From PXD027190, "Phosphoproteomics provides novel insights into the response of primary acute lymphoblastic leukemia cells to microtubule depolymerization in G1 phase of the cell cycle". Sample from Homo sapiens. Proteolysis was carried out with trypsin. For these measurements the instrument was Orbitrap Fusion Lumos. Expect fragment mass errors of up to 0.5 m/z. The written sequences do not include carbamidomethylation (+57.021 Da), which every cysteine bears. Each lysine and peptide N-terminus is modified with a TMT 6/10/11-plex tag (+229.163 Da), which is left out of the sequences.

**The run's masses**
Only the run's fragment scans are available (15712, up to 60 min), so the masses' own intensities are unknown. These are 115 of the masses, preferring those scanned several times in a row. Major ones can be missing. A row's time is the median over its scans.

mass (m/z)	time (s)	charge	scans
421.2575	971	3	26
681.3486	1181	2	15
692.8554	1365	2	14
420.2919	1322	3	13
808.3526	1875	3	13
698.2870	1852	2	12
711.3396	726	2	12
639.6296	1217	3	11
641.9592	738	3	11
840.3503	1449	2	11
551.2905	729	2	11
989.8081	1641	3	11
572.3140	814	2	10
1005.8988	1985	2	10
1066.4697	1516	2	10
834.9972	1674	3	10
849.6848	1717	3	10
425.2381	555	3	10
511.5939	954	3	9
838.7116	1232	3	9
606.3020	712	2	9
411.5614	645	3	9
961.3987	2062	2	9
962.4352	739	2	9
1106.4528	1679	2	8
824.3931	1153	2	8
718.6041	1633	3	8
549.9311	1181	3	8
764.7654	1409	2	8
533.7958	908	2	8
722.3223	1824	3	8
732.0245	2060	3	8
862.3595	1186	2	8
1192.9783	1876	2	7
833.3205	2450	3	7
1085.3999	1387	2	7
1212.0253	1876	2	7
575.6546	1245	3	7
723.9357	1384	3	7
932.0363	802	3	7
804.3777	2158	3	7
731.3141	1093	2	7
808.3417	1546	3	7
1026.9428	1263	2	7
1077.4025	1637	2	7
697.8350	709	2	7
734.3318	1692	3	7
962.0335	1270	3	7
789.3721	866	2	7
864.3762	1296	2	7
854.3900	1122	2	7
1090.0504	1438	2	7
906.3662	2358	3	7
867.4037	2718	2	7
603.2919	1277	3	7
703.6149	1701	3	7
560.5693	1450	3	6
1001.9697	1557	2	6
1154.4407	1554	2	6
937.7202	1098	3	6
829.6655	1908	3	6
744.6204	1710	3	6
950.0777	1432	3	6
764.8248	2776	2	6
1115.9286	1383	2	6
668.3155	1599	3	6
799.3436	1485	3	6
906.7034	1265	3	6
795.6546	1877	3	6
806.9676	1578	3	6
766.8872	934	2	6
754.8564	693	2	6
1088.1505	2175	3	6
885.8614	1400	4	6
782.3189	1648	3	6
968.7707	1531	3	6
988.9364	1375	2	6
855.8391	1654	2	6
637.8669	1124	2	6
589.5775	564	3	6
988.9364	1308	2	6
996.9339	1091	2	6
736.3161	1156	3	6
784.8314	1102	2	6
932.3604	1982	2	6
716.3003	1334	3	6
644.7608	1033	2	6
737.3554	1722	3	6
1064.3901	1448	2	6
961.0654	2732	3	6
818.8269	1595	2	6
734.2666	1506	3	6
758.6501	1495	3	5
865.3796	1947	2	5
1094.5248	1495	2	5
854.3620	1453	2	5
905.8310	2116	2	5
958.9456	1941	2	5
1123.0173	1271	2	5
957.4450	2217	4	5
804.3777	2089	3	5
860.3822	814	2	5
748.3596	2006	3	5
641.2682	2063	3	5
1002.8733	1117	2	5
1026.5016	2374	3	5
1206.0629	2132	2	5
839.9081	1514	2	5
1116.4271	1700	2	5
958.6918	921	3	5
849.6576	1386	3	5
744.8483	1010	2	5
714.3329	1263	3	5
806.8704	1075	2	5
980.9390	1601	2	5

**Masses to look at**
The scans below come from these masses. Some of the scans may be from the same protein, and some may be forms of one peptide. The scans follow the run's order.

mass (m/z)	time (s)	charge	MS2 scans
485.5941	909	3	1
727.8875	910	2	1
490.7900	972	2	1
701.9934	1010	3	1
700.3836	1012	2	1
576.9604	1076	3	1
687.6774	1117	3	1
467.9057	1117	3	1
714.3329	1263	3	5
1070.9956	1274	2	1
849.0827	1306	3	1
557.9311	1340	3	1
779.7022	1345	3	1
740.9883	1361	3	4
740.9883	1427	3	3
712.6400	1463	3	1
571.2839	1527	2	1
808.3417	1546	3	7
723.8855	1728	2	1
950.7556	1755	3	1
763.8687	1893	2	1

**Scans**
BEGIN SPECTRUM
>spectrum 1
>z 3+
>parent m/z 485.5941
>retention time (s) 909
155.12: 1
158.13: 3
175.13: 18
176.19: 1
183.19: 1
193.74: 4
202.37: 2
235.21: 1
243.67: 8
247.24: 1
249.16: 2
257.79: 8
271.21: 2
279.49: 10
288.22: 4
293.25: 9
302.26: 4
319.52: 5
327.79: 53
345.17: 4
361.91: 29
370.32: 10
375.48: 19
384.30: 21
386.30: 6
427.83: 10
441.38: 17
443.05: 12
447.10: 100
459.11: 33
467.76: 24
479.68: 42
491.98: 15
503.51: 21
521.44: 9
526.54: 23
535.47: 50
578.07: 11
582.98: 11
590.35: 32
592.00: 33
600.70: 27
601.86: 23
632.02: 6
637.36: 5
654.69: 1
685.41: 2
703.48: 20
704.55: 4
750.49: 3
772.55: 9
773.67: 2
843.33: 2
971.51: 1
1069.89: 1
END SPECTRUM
Peak labels: y1 = 175.13, y2 = 288.22, y3 = 375.48, y4 = 503.51, y5 = 590.35, y6 = 703.48, b1 = 386.30, b1^2 = 193.74, b2^2 = 257.79, b3^2 = 293.25, y1-NH3 = 158.13, y2-NH3 = 271.21, y7-H3PO4 = 772.55, y9-H3PO4 = 971.51, y9-H2O^2 = 526.54, b4-H3PO4^2 = 327.79, b5-H3PO4^2 = 384.30, b6-H3PO4^2 = 427.83, b6-H2O^2 = 467.76, b7-H3PO4^2 = 491.98, b9-H3PO4^2 = 592.00, b9-H2O^2 = 632.02, y9^2 or b8-H3PO4^2 = 535.47, parent-H2O^3 = 479.68, y6 iso1 = 704.55, y7-H3PO4 iso1 = 773.67
Candidate: RQAS(ph)LSQSIR, 0.99

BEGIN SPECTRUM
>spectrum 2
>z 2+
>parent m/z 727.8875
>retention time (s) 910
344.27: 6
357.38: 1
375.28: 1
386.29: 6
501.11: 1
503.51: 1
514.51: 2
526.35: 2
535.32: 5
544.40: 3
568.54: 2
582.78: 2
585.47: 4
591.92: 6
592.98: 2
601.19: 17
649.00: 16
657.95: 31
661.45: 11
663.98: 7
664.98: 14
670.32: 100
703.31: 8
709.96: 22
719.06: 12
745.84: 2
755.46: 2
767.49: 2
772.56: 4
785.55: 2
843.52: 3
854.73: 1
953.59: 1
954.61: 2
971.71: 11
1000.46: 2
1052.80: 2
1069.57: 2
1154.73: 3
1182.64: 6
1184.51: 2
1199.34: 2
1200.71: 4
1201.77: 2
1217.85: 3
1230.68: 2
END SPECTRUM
Same neutral mass as scan 1, at another charge and at about the same time. Shared peaks include that scan's b1, y3 and y6.
Peak labels: y3 = 375.28, y6 = 703.31, b1 = 386.29, b3 = 585.47, y7-H3PO4 = 772.56, y8-H3PO4 = 843.52, y9-H3PO4 = 971.71, b3-NH3 = 568.54, b5-H3PO4 = 767.49, b9-H3PO4 = 1182.64, b9-H3PO4^2 = 591.92, parent-H2O^2 = 719.06
Candidate: RQAS(ph)LSQSIR, 0.50; else RQASLSQS(ph)IR, 0.25; else RQASLS(ph)QSIR, 0.25

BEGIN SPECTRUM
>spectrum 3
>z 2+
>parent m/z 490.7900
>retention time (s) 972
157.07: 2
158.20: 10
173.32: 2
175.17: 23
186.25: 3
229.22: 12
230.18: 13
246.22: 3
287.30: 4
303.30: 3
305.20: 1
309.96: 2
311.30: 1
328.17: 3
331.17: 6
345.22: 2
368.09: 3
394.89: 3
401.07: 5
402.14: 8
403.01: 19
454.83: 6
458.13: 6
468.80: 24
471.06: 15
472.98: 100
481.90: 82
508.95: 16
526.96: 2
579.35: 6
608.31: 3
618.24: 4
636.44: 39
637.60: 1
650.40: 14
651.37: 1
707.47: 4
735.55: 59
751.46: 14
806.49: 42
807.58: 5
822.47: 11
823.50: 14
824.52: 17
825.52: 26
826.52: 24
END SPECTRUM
Peak labels: y1 = 175.17, y2 = 246.22, y3 = 345.22, y5 = 579.35, y6 = 650.40, b1 = 331.17, b2 = 402.14, b4 = 636.44, b5 = 735.55, b6 = 806.49, y1-NH3 = 158.20, y2-NH3 = 229.22, y3-NH3 = 328.17, a1 = 303.30, a4 = 608.31, a5 = 707.47, parent-H2O^2 = 481.90, b4 iso1 = 637.60, y6 iso1 = 651.37, b6 iso1 = 807.58
Candidate: TASFVAR, 0.98

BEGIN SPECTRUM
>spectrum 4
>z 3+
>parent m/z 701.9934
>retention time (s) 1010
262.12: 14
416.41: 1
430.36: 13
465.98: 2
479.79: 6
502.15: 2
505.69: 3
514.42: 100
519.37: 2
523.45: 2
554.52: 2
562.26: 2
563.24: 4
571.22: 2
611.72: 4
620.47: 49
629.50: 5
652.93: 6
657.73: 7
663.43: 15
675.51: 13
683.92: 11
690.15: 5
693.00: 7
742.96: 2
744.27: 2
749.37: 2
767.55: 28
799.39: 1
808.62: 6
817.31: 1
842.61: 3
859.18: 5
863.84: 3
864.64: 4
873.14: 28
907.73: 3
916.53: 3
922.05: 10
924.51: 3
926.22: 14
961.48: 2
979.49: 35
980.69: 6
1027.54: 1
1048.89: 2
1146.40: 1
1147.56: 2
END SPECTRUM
Peak labels: y2 = 262.12, y4 = 519.37, y5 = 620.47, y6 = 767.55, y8 = 979.49, y9 = 1146.40, b6^2 = 430.36, b7^2 = 479.79, b14^2 = 922.05, y6-H2O = 749.37, y8-H2O = 961.48, y10-H3PO4 = 1147.56, b6-NH3 = 842.61, b8-H3PO4 = 1027.54, b8-H3PO4^2 = 514.42, b12-H3PO4^2 = 744.27, b13-H3PO4^2 = 808.62, b14-H3PO4^2 = 873.14, b15-H3PO4^2 = 916.53, a5 = 675.51
Candidate: GSQNSRVS(ph)PDFTQESR, 0.99

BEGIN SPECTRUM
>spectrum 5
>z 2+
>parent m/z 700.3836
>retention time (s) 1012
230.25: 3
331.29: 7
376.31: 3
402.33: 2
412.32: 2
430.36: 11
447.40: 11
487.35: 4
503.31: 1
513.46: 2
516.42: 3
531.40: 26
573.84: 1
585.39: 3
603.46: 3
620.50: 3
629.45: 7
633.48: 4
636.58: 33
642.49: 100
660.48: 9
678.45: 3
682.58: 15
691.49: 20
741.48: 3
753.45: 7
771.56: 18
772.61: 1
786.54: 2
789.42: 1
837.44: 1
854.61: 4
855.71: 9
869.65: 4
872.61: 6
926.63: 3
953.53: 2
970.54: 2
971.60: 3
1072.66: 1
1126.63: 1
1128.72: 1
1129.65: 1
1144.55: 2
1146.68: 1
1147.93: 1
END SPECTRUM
Peak labels: y1 = 376.31, y2 = 447.40, b1 = 331.29, b2 = 430.36, b3 = 531.40, b6 = 786.54, y3-H3PO4 = 516.42, y4-H3PO4 = 603.46, y6-H3PO4 = 771.56, y7-H3PO4 = 872.61, y8-H3PO4 = 971.60, b2-H2O = 412.32, b3-H2O = 513.46, b7-H3PO4 = 855.71, b8-H3PO4 = 926.63, a2 = 402.33, parent-H2O^2 = 691.49, y6-H3PO4 iso1 = 772.61
Candidate: TVTPASS(ph)AK, 0.95

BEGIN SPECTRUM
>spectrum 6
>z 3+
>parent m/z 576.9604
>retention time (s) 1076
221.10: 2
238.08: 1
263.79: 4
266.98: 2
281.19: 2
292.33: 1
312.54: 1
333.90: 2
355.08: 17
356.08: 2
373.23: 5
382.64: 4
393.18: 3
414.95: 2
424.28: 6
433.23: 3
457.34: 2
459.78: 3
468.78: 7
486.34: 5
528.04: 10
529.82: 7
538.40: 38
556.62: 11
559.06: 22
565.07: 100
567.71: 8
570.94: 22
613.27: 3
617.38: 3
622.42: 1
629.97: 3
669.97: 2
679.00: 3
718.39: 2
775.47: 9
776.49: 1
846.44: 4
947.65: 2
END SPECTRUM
Peak labels: y3 = 373.23, y4 = 486.34, y5 = 617.38, y6 = 718.39, y7 = 775.47, y8 = 846.44, y9 = 947.65, b9^2 = 556.62, y8-H2O^2 = 414.95, b3-H3PO4^2 = 263.79, b6-H3PO4^2 = 393.18, b7-H2O^2 = 468.78, b10-H2O^2 = 613.27, b11-H3PO4^2 = 629.97, parent-H2O^3 = 570.94, y7 iso1 = 776.49
Candidate: RAS(ph)GTTAGTMLPTR, 0.95

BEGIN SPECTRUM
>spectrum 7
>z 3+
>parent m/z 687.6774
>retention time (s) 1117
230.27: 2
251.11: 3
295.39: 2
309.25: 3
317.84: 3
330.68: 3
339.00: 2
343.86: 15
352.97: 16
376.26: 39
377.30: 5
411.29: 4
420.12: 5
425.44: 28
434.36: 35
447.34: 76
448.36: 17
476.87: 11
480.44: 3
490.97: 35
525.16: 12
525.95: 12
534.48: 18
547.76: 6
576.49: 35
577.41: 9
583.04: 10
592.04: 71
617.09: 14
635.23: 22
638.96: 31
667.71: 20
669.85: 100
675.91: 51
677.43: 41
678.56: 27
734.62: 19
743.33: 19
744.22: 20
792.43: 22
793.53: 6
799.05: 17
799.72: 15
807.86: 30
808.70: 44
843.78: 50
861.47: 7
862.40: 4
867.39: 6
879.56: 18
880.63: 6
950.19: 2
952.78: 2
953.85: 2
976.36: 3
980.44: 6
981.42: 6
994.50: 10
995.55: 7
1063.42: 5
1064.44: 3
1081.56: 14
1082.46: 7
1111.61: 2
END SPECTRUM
Peak labels: y1 = 376.26, y2 = 447.34, y3 = 576.49, y4 = 677.43, y5 = 792.43, y6 = 879.56, y7 = 994.50, y8 = 1081.56, b2 = 480.44, b3^2 = 309.25, b4^2 = 352.97, b5 = 867.39, b5^2 = 434.36, b6 = 980.44, b6^2 = 490.97, b7^2 = 534.48, b8^2 = 592.04, b9^2 = 635.23, b11^2 = 743.33, b12^2 = 807.86, b13^2 = 843.78, y6-H2O = 861.47, b8-H2O^2 = 583.04, b11-H2O^2 = 734.62, b12-H2O^2 = 799.05, y1 iso1 = 377.30, y2 iso1 = 448.36, y3 iso1 = 577.41, y5 iso1 = 793.53, y6-H2O iso1 = 862.40, y6 iso1 = 880.63, y7 iso1 = 995.55, y8 iso1 = 1082.46
Candidate: YSHSYLSDSDTEAK, 0.99

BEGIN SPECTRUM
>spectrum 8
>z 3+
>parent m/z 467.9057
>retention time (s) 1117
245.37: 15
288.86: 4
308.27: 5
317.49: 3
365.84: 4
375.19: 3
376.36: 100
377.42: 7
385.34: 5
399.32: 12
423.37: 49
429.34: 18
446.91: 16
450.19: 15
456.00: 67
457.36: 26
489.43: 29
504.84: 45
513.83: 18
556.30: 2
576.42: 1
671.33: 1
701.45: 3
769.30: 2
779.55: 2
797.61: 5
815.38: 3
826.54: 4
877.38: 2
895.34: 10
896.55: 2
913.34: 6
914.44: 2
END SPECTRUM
Peak labels: y1 = 376.36, y2 = 489.43, y2^2 = 245.37, y3 = 576.42, y3^2 = 288.86, y4^2 = 317.49, y5^2 = 375.19, b5 = 769.30, b5^2 = 385.34, b6 = 826.54, b7 = 913.34, b7^2 = 457.36, b8^2 = 513.83, y4-H2O^2 = 308.27, y5-H2O^2 = 365.84, y6-H2O^2 = 423.37, b4-H3PO4 = 556.30, b5-H3PO4 = 671.33, b7-H3PO4 = 815.38, b7-H2O = 895.34, b8-H2O^2 = 504.84, y1 iso1 = 377.42, b7 iso1 = 914.44
Candidate: AAS(ph)DDGSLK, 0.99

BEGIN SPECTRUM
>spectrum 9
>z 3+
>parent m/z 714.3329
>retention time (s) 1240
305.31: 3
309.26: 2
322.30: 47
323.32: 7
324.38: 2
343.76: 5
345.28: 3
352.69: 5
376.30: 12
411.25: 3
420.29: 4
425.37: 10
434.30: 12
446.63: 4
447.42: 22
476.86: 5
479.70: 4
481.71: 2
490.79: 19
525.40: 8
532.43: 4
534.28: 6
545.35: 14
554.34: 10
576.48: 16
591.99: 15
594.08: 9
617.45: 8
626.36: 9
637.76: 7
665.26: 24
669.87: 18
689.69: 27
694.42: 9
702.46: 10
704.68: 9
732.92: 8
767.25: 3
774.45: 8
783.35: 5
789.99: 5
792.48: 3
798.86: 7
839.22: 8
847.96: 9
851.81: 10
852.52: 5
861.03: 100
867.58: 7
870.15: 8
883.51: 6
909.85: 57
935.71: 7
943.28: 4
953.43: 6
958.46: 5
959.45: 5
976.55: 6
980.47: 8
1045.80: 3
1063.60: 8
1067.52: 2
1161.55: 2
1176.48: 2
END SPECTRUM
Relative to scan 7, this peptide measures about 79.97 Da heavier. Recurring here: that scan's b6, b6^2, b7^2, b8^2, y1, y2, y3 and y5. Shifted by that mass, divided by the ion's charge: scan 7's b11^2 to 783.35, b12^2 to 847.96, b13^2 to 883.51, y8 to 1161.55.
Peak labels: y1 = 376.30, y2 = 447.42, y3 = 576.48, y5 = 792.48, y8 = 1161.55, b3 = 617.45, b3^2 = 309.26, b4 = 704.68, b5 = 867.58, b5^2 = 434.30, b6 = 980.47, b6^2 = 490.79, b7 = 1067.52, b7^2 = 534.28, b8^2 = 591.99, b10^2 = 732.92, b11^2 = 783.35, b12^2 = 847.96, b13^2 = 883.51, y7-H3PO4 = 976.55, y8-H3PO4 = 1063.60, y8-H3PO4^2 = 532.43, b9-H3PO4^2 = 626.36, b12-H3PO4^2 = 798.86, b12-H2O^2 = 839.22
Candidate: YSHSYLSDS(ph)DTEAK, 0.98

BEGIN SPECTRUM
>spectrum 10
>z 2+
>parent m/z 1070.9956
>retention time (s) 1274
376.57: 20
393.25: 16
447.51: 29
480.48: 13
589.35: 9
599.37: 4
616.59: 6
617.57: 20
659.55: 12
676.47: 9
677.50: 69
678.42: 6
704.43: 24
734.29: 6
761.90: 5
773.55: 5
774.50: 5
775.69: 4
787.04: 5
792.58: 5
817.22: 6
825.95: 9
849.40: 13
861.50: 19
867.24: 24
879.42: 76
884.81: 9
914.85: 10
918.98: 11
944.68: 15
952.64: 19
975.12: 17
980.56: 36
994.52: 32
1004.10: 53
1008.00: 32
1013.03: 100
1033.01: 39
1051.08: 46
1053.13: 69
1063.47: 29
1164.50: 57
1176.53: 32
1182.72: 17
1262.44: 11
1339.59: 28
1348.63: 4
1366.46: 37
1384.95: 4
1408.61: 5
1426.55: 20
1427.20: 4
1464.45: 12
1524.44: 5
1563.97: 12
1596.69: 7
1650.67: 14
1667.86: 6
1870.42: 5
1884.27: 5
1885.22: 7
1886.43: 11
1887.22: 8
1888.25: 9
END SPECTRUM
The same neutral mass as scan 9, at another charge. A modification may sit on another residue here, which would move the fragments between the two sites. Shared peaks include scan 9's b3, b4, b5, b6, y1, y2 and y5.
Peak labels: y1 = 376.57, y2 = 447.51, y4 = 677.50, y5 = 792.58, y6 = 879.42, y7 = 994.52, b1 = 393.25, b2 = 480.48, b3 = 617.57, b4 = 704.43, b5 = 867.24, b6 = 980.56, b8 = 1262.44, b10 = 1464.45, y4-H2O = 659.55, y6-H2O = 861.50, y8-H3PO4 = 1063.47, y9-H3PO4 = 1176.53, y10-H3PO4 = 1339.59, y12-H3PO4 = 1563.97, y13-H3PO4 = 1650.67, y13-H3PO4^2 = 825.95, b3-H2O = 599.37, b5-H2O = 849.40, b8-H3PO4 = 1164.50, b11-H3PO4^2 = 734.29, b12-H3PO4 = 1596.69, b13-H3PO4 = 1667.86, a3 = 589.35, a4 = 676.47, a6 = 952.64, y4 iso1 = 678.42
Candidate: YSHSYLS(ph)DSDTEAK, 0.99

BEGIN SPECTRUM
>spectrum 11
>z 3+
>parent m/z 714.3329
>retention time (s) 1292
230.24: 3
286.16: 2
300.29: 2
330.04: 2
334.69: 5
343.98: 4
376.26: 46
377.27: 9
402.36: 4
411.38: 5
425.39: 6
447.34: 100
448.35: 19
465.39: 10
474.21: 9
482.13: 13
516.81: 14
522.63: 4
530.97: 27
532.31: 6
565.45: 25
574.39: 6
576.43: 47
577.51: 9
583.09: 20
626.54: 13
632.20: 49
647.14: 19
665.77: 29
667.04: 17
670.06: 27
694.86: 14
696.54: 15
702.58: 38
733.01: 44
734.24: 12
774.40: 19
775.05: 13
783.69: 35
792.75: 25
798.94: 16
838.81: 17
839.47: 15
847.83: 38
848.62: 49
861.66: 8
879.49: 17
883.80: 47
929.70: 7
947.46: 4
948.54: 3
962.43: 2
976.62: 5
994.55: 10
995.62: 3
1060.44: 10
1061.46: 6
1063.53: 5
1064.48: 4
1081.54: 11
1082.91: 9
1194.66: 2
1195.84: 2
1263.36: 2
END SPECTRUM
Same precursor as scan 9. A modification may sit on another residue here, which would move the fragments between the two sites. The peaks in common include scan 9's b10^2, b11^2, b12^2, b13^2, y1, y2 and y3.
Peak labels: y1 = 376.26, y2 = 447.34, y3 = 576.43, y6 = 879.49, y7 = 994.55, y8 = 1081.54, y9 = 1194.66, b5 = 947.46, b5^2 = 474.21, b6 = 1060.44, b6^2 = 530.97, b7^2 = 574.39, b8^2 = 632.20, b10^2 = 733.01, b11^2 = 783.69, b12^2 = 847.83, b13^2 = 883.80, y8-H2O = 1063.53, b3-H3PO4^2 = 300.29, b4-H3PO4^2 = 343.98, b5-H3PO4^2 = 425.39, b6-H3PO4 = 962.43, b7-H2O^2 = 565.45, b8-H3PO4^2 = 583.09, b9-H3PO4^2 = 626.54, b12-H3PO4^2 = 798.94, b12-H2O^2 = 838.81, y5-H2O or b11-H2O^2 = 774.40, y1 iso1 = 377.27, y2 iso1 = 448.35, y3 iso1 = 577.51, b5 iso1 = 948.54, y7 iso1 = 995.62, b6 iso1 = 1061.46
Candidate: YS(ph)HSYLSDSDTEAK, 0.80; else YSHS(ph)YLSDSDTEAK, 0.20

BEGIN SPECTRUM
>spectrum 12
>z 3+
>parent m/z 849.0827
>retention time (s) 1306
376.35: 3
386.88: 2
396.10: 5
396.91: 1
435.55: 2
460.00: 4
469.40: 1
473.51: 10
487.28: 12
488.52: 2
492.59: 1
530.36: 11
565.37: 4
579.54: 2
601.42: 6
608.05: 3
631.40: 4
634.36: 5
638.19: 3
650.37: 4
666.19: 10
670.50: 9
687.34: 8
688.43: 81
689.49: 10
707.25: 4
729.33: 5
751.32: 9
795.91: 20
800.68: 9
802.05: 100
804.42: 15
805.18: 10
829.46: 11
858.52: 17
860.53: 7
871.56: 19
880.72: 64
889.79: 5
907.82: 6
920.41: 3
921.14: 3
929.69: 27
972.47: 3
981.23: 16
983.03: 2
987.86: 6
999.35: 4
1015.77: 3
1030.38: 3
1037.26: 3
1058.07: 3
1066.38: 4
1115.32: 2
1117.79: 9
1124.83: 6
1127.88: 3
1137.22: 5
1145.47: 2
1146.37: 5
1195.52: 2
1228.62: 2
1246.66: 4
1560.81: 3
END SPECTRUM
Peak labels: y1 = 376.35, y2 = 473.51, y3 = 530.36, y4 = 631.40, y5 = 688.43, y7 = 860.53, y10 = 1117.79, y11 = 1246.66, y15^2 = 829.46, y17^2 = 981.23, y19^2 = 1115.32, b9^2 = 650.37, b15^2 = 929.69, b18^2 = 1037.26, y5-H2O = 670.50, y18-H3PO4^2 = 1015.77, y19-H3PO4^2 = 1066.38, b4-H3PO4 = 634.36, b6-H3PO4^2 = 460.00, b9-H3PO4^2 = 601.42, b10-H3PO4^2 = 666.19, b15-H3PO4^2 = 880.72, b3-H3PO4 or y8^2 = 487.28, y5 iso1 = 689.49
Candidate: STS(ph)FRQGPEESGLGDGTGPK, 0.55; else S(ph)TSFRQGPEESGLGDGTGPK, 0.35; else ST(ph)SFRQGPEESGLGDGTGPK, 0.10

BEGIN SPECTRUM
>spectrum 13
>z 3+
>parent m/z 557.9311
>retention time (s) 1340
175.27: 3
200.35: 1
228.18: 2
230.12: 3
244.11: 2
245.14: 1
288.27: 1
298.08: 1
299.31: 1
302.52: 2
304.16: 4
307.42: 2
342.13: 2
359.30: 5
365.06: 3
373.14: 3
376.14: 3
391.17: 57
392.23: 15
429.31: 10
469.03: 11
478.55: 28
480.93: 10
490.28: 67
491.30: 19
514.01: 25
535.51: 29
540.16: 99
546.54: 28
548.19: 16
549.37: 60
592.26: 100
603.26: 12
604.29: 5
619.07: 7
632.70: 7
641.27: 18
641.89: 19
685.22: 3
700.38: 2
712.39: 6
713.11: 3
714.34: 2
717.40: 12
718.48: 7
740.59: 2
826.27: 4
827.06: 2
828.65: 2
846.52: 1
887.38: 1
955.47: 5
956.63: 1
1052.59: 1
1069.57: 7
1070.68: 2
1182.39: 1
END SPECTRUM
Peak labels: y1 = 175.27, y2 = 304.16, y3 = 391.17, y4 = 490.28, y5 = 603.26, y6 = 717.40, y6^2 = 359.30, y7 = 846.52, y8^2 = 480.93, b4 = 712.39, b5 = 826.27, b6 = 955.47, b6^2 = 478.55, b7 = 1069.57, b7^2 = 535.51, b9^2 = 641.27, y3-H2O = 373.14, b6-H3PO4^2 = 429.31, b8^2 or b9-H3PO4^2 = 592.26, y3 iso1 = 392.23, y4 iso1 = 491.30, y5 iso1 = 604.29, y6 iso1 = 718.48, b6 iso1 = 956.63, b7 iso1 = 1070.68
Candidate: SS(ph)IDNENLVSER, 0.65; else S(ph)SIDNENLVSER, 0.30

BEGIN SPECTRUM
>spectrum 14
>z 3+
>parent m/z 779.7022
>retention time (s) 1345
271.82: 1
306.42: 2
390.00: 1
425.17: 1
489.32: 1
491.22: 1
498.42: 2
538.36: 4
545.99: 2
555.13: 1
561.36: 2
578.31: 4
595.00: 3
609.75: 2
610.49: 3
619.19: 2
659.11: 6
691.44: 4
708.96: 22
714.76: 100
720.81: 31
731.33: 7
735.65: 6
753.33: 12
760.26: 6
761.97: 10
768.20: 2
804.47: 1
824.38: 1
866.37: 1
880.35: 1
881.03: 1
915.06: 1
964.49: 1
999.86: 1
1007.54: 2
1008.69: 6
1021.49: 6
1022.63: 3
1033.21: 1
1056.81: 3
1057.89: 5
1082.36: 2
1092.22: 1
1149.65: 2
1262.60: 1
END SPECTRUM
Peak labels: y5 = 578.31, y9 = 1021.49, y10 = 1149.65, y13^2 = 731.33, b6^2 = 538.36, b7^2 = 595.00, b8^2 = 659.11, b7-H3PO4^2 = 545.99, y9 iso1 = 1022.63
Candidate: RRS(ph)S(ph)AQLQGCLLSCGVR, 0.99

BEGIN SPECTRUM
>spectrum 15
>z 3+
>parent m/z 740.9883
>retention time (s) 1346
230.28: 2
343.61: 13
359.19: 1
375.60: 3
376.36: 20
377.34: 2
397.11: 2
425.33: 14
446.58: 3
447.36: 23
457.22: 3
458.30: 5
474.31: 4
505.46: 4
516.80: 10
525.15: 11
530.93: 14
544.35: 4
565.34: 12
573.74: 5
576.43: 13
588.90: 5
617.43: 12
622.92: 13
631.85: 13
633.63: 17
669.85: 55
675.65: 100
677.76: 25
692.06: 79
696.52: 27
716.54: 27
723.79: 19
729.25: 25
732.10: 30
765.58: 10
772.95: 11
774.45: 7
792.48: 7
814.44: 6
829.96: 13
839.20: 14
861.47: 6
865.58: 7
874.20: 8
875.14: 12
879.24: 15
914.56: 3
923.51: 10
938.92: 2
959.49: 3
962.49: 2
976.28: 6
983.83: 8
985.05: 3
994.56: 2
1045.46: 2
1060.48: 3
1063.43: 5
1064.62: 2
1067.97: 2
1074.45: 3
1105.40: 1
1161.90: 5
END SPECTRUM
Peak labels: y1 = 376.36, y2 = 447.36, y3 = 576.43, y5 = 792.48, y6 = 959.49, y7 = 1074.45, b3 = 617.43, b5^2 = 474.31, b6 = 1060.48, b6^2 = 530.93, b8^2 = 631.85, b10^2 = 772.95, b13^2 = 923.51, y6-H3PO4 = 861.47, y9-H3PO4^2 = 588.90, b4-H3PO4^2 = 343.61, b5-H3PO4^2 = 425.33, b6-H3PO4 = 962.49, b7-H2O^2 = 565.34, b8-H2O^2 = 622.92, b10-H3PO4^2 = 723.79, b11-H2O^2 = 814.44, b12-H3PO4^2 = 839.20, b13-H2O^2 = 914.56, y1 iso1 = 377.34
Candidate: YSHS(ph)YLSDS(ph)DTEAK, 0.35; else YSHS(ph)YLS(ph)DSDTEAK, 0.35; else YS(ph)HSYLS(ph)DSDTEAK, 0.10; else YS(ph)HSYLSDS(ph)DTEAK, 0.10

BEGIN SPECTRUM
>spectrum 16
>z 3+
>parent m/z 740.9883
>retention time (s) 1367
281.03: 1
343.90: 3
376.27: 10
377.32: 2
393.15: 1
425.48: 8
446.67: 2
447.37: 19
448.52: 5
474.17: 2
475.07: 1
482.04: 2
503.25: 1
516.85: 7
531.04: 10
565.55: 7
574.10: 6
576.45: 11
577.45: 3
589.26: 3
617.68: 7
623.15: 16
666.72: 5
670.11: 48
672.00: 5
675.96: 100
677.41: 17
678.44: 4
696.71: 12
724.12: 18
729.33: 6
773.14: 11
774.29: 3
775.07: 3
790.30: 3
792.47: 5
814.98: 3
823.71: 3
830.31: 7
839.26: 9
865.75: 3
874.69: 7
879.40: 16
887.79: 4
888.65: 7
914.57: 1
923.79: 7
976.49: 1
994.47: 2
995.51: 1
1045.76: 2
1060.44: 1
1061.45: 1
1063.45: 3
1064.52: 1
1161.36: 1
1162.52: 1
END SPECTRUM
Peak labels: y1 = 376.27, y2 = 447.37, y3 = 576.45, y4 = 677.41, y5 = 792.47, y6 = 879.40, y7 = 994.47, b6^2 = 531.04, b8^2 = 672.00, b10^2 = 773.14, b12^2 = 887.79, y8-H3PO4 = 1063.45, y10-H3PO4^2 = 670.11, b4-H3PO4^2 = 343.90, b5-H3PO4^2 = 425.48, b6-H3PO4^2 = 482.04, b7-H3PO4^2 = 565.55, b8-H3PO4^2 = 623.15, b10-H3PO4^2 = 724.12, b12-H3PO4^2 = 839.26, b13-H3PO4^2 = 874.69, y1 iso1 = 377.32, y2 iso1 = 448.52, y3 iso1 = 577.45, y4 iso1 = 678.44, y7 iso1 = 995.51, y8-H3PO4 iso1 = 1064.52
Candidate: YSHS(ph)YLS(ph)DSDTEAK, 0.50; else YS(ph)HSYLS(ph)DSDTEAK, 0.40; else YSHSY(ph)LS(ph)DSDTEAK, 0.05

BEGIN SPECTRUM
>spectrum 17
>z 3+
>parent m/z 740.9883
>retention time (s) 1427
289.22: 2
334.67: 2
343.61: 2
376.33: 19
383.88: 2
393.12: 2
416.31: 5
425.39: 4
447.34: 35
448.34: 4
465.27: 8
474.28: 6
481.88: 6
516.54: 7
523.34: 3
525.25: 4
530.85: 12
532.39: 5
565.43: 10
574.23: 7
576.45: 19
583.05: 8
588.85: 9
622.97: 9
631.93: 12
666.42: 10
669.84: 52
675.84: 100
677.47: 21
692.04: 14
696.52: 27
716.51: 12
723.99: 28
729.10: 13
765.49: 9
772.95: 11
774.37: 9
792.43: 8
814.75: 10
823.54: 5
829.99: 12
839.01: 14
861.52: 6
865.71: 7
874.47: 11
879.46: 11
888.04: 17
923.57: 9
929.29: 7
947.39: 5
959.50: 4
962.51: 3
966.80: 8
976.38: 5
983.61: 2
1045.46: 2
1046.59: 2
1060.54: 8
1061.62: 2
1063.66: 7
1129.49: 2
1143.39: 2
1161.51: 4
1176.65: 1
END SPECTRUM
Against scan 9, this peptide measures about 79.97 Da heavier. Shared peaks include scan 9's y1, y2, y3, y5 and y8. Moved by the same mass, divided by the ion's charge: that scan's b5 to 947.39, b5^2 to 474.28, b6 to 1060.54, b6^2 to 530.85, b7^2 to 574.23.
Peak labels: y1 = 376.33, y2 = 447.34, y3 = 576.45, y4 = 677.47, y5 = 792.43, y6 = 959.50, y8 = 1161.51, b5 = 947.39, b5^2 = 474.28, b6 = 1060.54, b6^2 = 530.85, b7^2 = 574.23, b8^2 = 631.93, b10^2 = 772.95, b11^2 = 823.54, b12^2 = 888.04, b13^2 = 923.57, y6-H3PO4 = 861.52, y7-H3PO4 = 976.38, y8-H3PO4 = 1063.66, y9-H3PO4 = 1176.65, y9-H3PO4^2 = 588.85, b4-H3PO4^2 = 343.61, b5-H3PO4^2 = 425.39, b6-H3PO4 = 962.51, b6-H3PO4^2 = 481.88, b7-H3PO4^2 = 525.25, b7-H2O^2 = 565.43, b8-H3PO4^2 = 583.05, b8-H2O^2 = 622.97, b9-H3PO4^2 = 666.42, b10-H3PO4^2 = 723.99, b12-H3PO4^2 = 839.01, b13-H3PO4^2 = 874.47, b11-H3PO4^2 or y5-H2O = 774.37, y2 iso1 = 448.34, b6 iso1 = 1061.62
Candidate: YS(ph)HSYLSDS(ph)DTEAK, 0.75; else YSHS(ph)YLSDS(ph)DTEAK, 0.20

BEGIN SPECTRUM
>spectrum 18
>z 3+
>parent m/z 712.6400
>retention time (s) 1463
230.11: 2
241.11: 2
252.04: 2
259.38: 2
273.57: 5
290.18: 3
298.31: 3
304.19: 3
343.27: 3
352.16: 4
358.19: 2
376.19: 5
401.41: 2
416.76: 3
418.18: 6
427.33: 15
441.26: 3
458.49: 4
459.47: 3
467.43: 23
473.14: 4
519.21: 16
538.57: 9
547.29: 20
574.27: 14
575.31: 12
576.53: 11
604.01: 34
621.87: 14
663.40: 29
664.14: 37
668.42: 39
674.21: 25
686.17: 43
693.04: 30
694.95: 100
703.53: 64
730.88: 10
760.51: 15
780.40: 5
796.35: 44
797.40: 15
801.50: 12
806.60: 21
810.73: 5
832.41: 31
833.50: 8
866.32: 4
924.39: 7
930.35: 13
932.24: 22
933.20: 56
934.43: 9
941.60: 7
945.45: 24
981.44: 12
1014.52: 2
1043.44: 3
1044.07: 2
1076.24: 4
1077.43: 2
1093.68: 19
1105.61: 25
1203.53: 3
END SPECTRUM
Peak labels: y2 = 290.18, y3 = 418.18, y4 = 519.21, y6 = 796.35, y7 = 933.20, y7^2 = 467.43, y8^2 = 547.29, y9^2 = 604.01, y10^2 = 668.42, y12^2 = 806.60, b2 = 358.19, b5 = 801.50, b6 = 930.35, b7 = 1043.44, b8 = 1203.53, b14^2 = 981.44, b3-H3PO4 = 427.33, b4-H3PO4 = 574.27, b5-H3PO4 = 703.53, b6-H3PO4 = 832.41, b7-H3PO4 = 945.45, b7-H3PO4^2 = 473.14, b8-H3PO4 = 1105.61, b9-H3PO4^2 = 621.87, b11-H3PO4^2 = 760.51, b12-H3PO4^2 = 810.73, y6 iso1 = 797.40, b6-H3PO4 iso1 = 833.50
Candidate: GAS(ph)FEELCHNYTQDR, 0.99

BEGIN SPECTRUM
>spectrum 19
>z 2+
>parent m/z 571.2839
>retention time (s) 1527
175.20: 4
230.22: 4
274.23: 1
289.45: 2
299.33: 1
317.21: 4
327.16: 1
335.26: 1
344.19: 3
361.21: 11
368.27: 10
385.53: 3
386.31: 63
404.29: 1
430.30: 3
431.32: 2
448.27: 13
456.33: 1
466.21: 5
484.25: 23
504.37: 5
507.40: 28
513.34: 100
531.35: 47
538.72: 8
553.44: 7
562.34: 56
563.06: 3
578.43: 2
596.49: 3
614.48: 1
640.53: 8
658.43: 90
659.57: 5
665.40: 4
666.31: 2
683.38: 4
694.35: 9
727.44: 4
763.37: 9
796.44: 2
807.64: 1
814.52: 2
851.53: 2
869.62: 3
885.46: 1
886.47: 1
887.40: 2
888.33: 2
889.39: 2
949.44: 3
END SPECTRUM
Peak labels: y1 = 175.20, y2 = 361.21, y3 = 448.27, y5 = 658.43, b1 = 317.21, b2 = 484.25, b4 = 694.35, y2-NH3 = 344.19, y3-H2O = 430.30, y5-H2O = 640.53, y6-H3PO4 = 727.44, b2-H3PO4 = 386.31, b2-H2O = 466.21, b4-H3PO4 = 596.49, b5-H3PO4 = 683.38, b5-H2O = 763.37, b6-H3PO4 = 869.62, b6-H2O = 949.44, a3 = 553.44, parent-H2O^2 = 562.34, y5 iso1 = 659.57
Candidate: SS(ph)PLSWR, 0.85

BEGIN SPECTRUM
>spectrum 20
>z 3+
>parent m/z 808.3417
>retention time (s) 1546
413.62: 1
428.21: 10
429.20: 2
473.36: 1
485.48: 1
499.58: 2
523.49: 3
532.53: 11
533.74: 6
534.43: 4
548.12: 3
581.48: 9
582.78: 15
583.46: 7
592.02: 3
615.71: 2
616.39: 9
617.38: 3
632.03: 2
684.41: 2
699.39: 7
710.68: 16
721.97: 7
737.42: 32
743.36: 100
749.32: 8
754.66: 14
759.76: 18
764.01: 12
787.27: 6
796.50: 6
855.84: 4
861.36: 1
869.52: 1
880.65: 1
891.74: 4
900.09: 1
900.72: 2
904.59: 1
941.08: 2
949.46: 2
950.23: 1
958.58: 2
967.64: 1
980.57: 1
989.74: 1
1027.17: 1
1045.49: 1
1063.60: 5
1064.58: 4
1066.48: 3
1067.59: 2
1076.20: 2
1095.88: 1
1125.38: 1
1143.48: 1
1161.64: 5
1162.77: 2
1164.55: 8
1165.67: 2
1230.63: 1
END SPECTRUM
Peak labels: nothing assigned
Candidate: no reliable match

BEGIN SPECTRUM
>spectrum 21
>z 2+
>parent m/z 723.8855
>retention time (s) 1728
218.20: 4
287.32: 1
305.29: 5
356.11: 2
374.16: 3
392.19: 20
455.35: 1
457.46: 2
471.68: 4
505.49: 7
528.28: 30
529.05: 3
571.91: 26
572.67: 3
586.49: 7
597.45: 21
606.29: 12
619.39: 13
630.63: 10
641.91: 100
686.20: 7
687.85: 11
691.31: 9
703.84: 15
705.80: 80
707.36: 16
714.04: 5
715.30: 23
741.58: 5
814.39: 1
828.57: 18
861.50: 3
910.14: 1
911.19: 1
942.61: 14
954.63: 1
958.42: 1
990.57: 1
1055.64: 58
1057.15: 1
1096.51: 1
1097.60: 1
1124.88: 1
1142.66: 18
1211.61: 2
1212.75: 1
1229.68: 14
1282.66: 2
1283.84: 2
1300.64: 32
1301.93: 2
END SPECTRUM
Peak labels: y2 = 218.20, y3 = 305.29, y4 = 392.19, y5 = 505.49, y6 = 619.39, y8 = 861.50, b3 = 586.49, b5 = 828.57, b6 = 942.61, b7 = 1055.64, b8 = 1142.66, b9 = 1229.68, b10 = 1300.64, y4-H2O = 374.16, b9-H2O = 1211.61, b10-NH3 = 1283.84
Candidate: NLEELNISSAQ, 0.99

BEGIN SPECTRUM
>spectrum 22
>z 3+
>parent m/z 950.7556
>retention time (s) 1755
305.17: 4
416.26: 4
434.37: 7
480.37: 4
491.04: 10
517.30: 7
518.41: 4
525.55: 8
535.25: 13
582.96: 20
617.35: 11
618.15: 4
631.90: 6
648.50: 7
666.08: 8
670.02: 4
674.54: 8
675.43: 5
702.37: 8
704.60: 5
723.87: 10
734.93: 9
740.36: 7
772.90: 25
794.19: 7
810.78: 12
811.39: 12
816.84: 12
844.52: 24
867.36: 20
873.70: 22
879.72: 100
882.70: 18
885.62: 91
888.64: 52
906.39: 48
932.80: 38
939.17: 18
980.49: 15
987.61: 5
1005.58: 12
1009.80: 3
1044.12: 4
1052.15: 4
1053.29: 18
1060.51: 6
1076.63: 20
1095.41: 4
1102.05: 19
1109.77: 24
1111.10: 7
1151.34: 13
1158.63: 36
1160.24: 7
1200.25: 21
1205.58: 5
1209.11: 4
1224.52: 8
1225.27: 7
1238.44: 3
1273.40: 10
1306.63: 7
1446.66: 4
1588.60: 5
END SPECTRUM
Relative to scan 9, the neutral mass is about 709.27 Da heavier. The peaks in common include that scan's b3, b5, b6 and b6^2.
Peak labels: y3 = 305.17, y5 = 535.25, y7 = 1005.58, y8 = 1076.63, y9 = 1205.58, y10 = 1306.63, y12 = 1588.60, b2 = 480.37, b3 = 617.35, b5 = 867.36, b6 = 980.49, b6^2 = 491.04, b8^2 = 631.90, b10^2 = 772.90, b14^2 = 1102.05, b15^2 = 1158.63, b16^2 = 1209.11, b17^2 = 1273.40, y4-H2O = 416.26, y5-H2O = 517.30, y7-H2O = 987.61, b7-H3PO4^2 = 525.55, b8-H3PO4^2 = 582.96, b10-H3PO4 = 1446.66, b10-H3PO4^2 = 723.87, b14-H3PO4^2 = 1053.29, b15-H3PO4^2 = 1109.77, b16-H3PO4^2 = 1160.24, b16-H2O^2 = 1200.25, b17-H3PO4^2 = 1224.52, b17-H3PO4^3 = 816.84, b19-H3PO4^3 = 888.64, y11-H2O^2 or b14-H3PO4^3 = 702.37
Candidate: YSHSYLS(ph)DS(ph)DTEAKLTETNA, 0.95

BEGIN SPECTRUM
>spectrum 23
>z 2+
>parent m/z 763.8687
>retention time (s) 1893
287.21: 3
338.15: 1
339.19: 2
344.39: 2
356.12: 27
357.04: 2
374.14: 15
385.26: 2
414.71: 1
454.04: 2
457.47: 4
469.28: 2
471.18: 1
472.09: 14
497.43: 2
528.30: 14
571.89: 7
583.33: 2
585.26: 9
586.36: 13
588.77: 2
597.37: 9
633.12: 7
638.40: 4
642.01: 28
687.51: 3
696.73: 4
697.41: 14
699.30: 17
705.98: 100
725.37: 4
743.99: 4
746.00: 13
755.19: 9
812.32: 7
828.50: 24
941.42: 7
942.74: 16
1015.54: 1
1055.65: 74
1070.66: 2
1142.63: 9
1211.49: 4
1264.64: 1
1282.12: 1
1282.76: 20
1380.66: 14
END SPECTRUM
Against scan 21, the neutral mass is about 79.97 Da heavier. The peaks in common include scan 21's b3, b5, b7 and b8. Shifted by that mass: that scan's b10 to 1380.66, y4 to 472.09, y5 to 585.26, y6 to 699.30, y8 to 941.42.
Peak labels: y4 = 472.09, y5 = 585.26, y6 = 699.30, y7 = 812.32, y8 = 941.42, b1 = 344.39, b2 = 457.47, b3 = 586.36, b5 = 828.50, b7 = 1055.65, b8 = 1142.63, b10 = 1380.66, y3-H3PO4 = 287.21, y4-H3PO4 = 374.14, b4-H2O = 697.41, b10-H3PO4 = 1282.76, a4 = 687.51, parent-H2O^2 = 755.19
Candidate: NLEELNISS(ph)AQ, 0.99

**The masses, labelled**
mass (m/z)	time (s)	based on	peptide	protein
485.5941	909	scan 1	RQAS(ph)LSQSIR	RHBDF2
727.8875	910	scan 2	RQAS(ph)LSQSIR (site uncertain)	RHBDF2
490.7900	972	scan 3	TASFVAR	SF3A1
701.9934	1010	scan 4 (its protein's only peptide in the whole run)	GSQNSRVS(ph)PDFTQESR	TET2 (rests on one peptide)
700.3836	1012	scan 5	TVTPASS(ph)AK	DPYSL2
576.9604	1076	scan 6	RAS(ph)GTTAGTMLPTR	DGKZ
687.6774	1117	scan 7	YSHSYLSDSDTEAK	MYO18A
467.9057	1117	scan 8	AAS(ph)DDGSLK	MYO18A
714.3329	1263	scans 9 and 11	YSHSYLSDS(ph)DTEAK	MYO18A
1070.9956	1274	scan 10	YSHSYLS(ph)DSDTEAK	MYO18A
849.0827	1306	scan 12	STS(ph)FRQGPEESGLGDGTGPK (site uncertain)	MYO18A
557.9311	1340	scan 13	SS(ph)IDNENLVSER (site uncertain)	AKAP9
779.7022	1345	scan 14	RRS(ph)S(ph)AQLQGCLLSCGVR	DGKZ
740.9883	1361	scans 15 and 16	YSHS(ph)YLS(ph)DSDTEAK (site uncertain)	MYO18A
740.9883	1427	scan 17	YS(ph)HSYLSDS(ph)DTEAK (site uncertain)	MYO18A
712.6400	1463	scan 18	GAS(ph)FEELCHNYTQDR	MYO18A
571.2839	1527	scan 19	SS(ph)PLSWR	-
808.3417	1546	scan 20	unknown	-
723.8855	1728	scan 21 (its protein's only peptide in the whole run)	NLEELNISSAQ	MRPS17 (rests on one peptide)
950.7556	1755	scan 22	YSHSYLS(ph)DS(ph)DTEAKLTETNA	MYO18A
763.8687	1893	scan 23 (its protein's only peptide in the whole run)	NLEELNISS(ph)AQ	MRPS17 (rests on one peptide)

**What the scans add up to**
- Scans 6 and 14: 2 peptides of Isoform 2 of Diacylglycerol kinase zeta (DGKZ, Q13574-1). These scans cover residues 50-66 and 203-216 of its 1117 residues.
- Scans 7, 8, 9, 10, 11, 12, 15, 16, 17, 18 and 22: 5 peptides of Unconventional myosin-XVIIIa (MYO18A, Q92614). These scans cover residues 726-745, 804-818, 1996-2004 and 2035-2054 of its 2054 residues.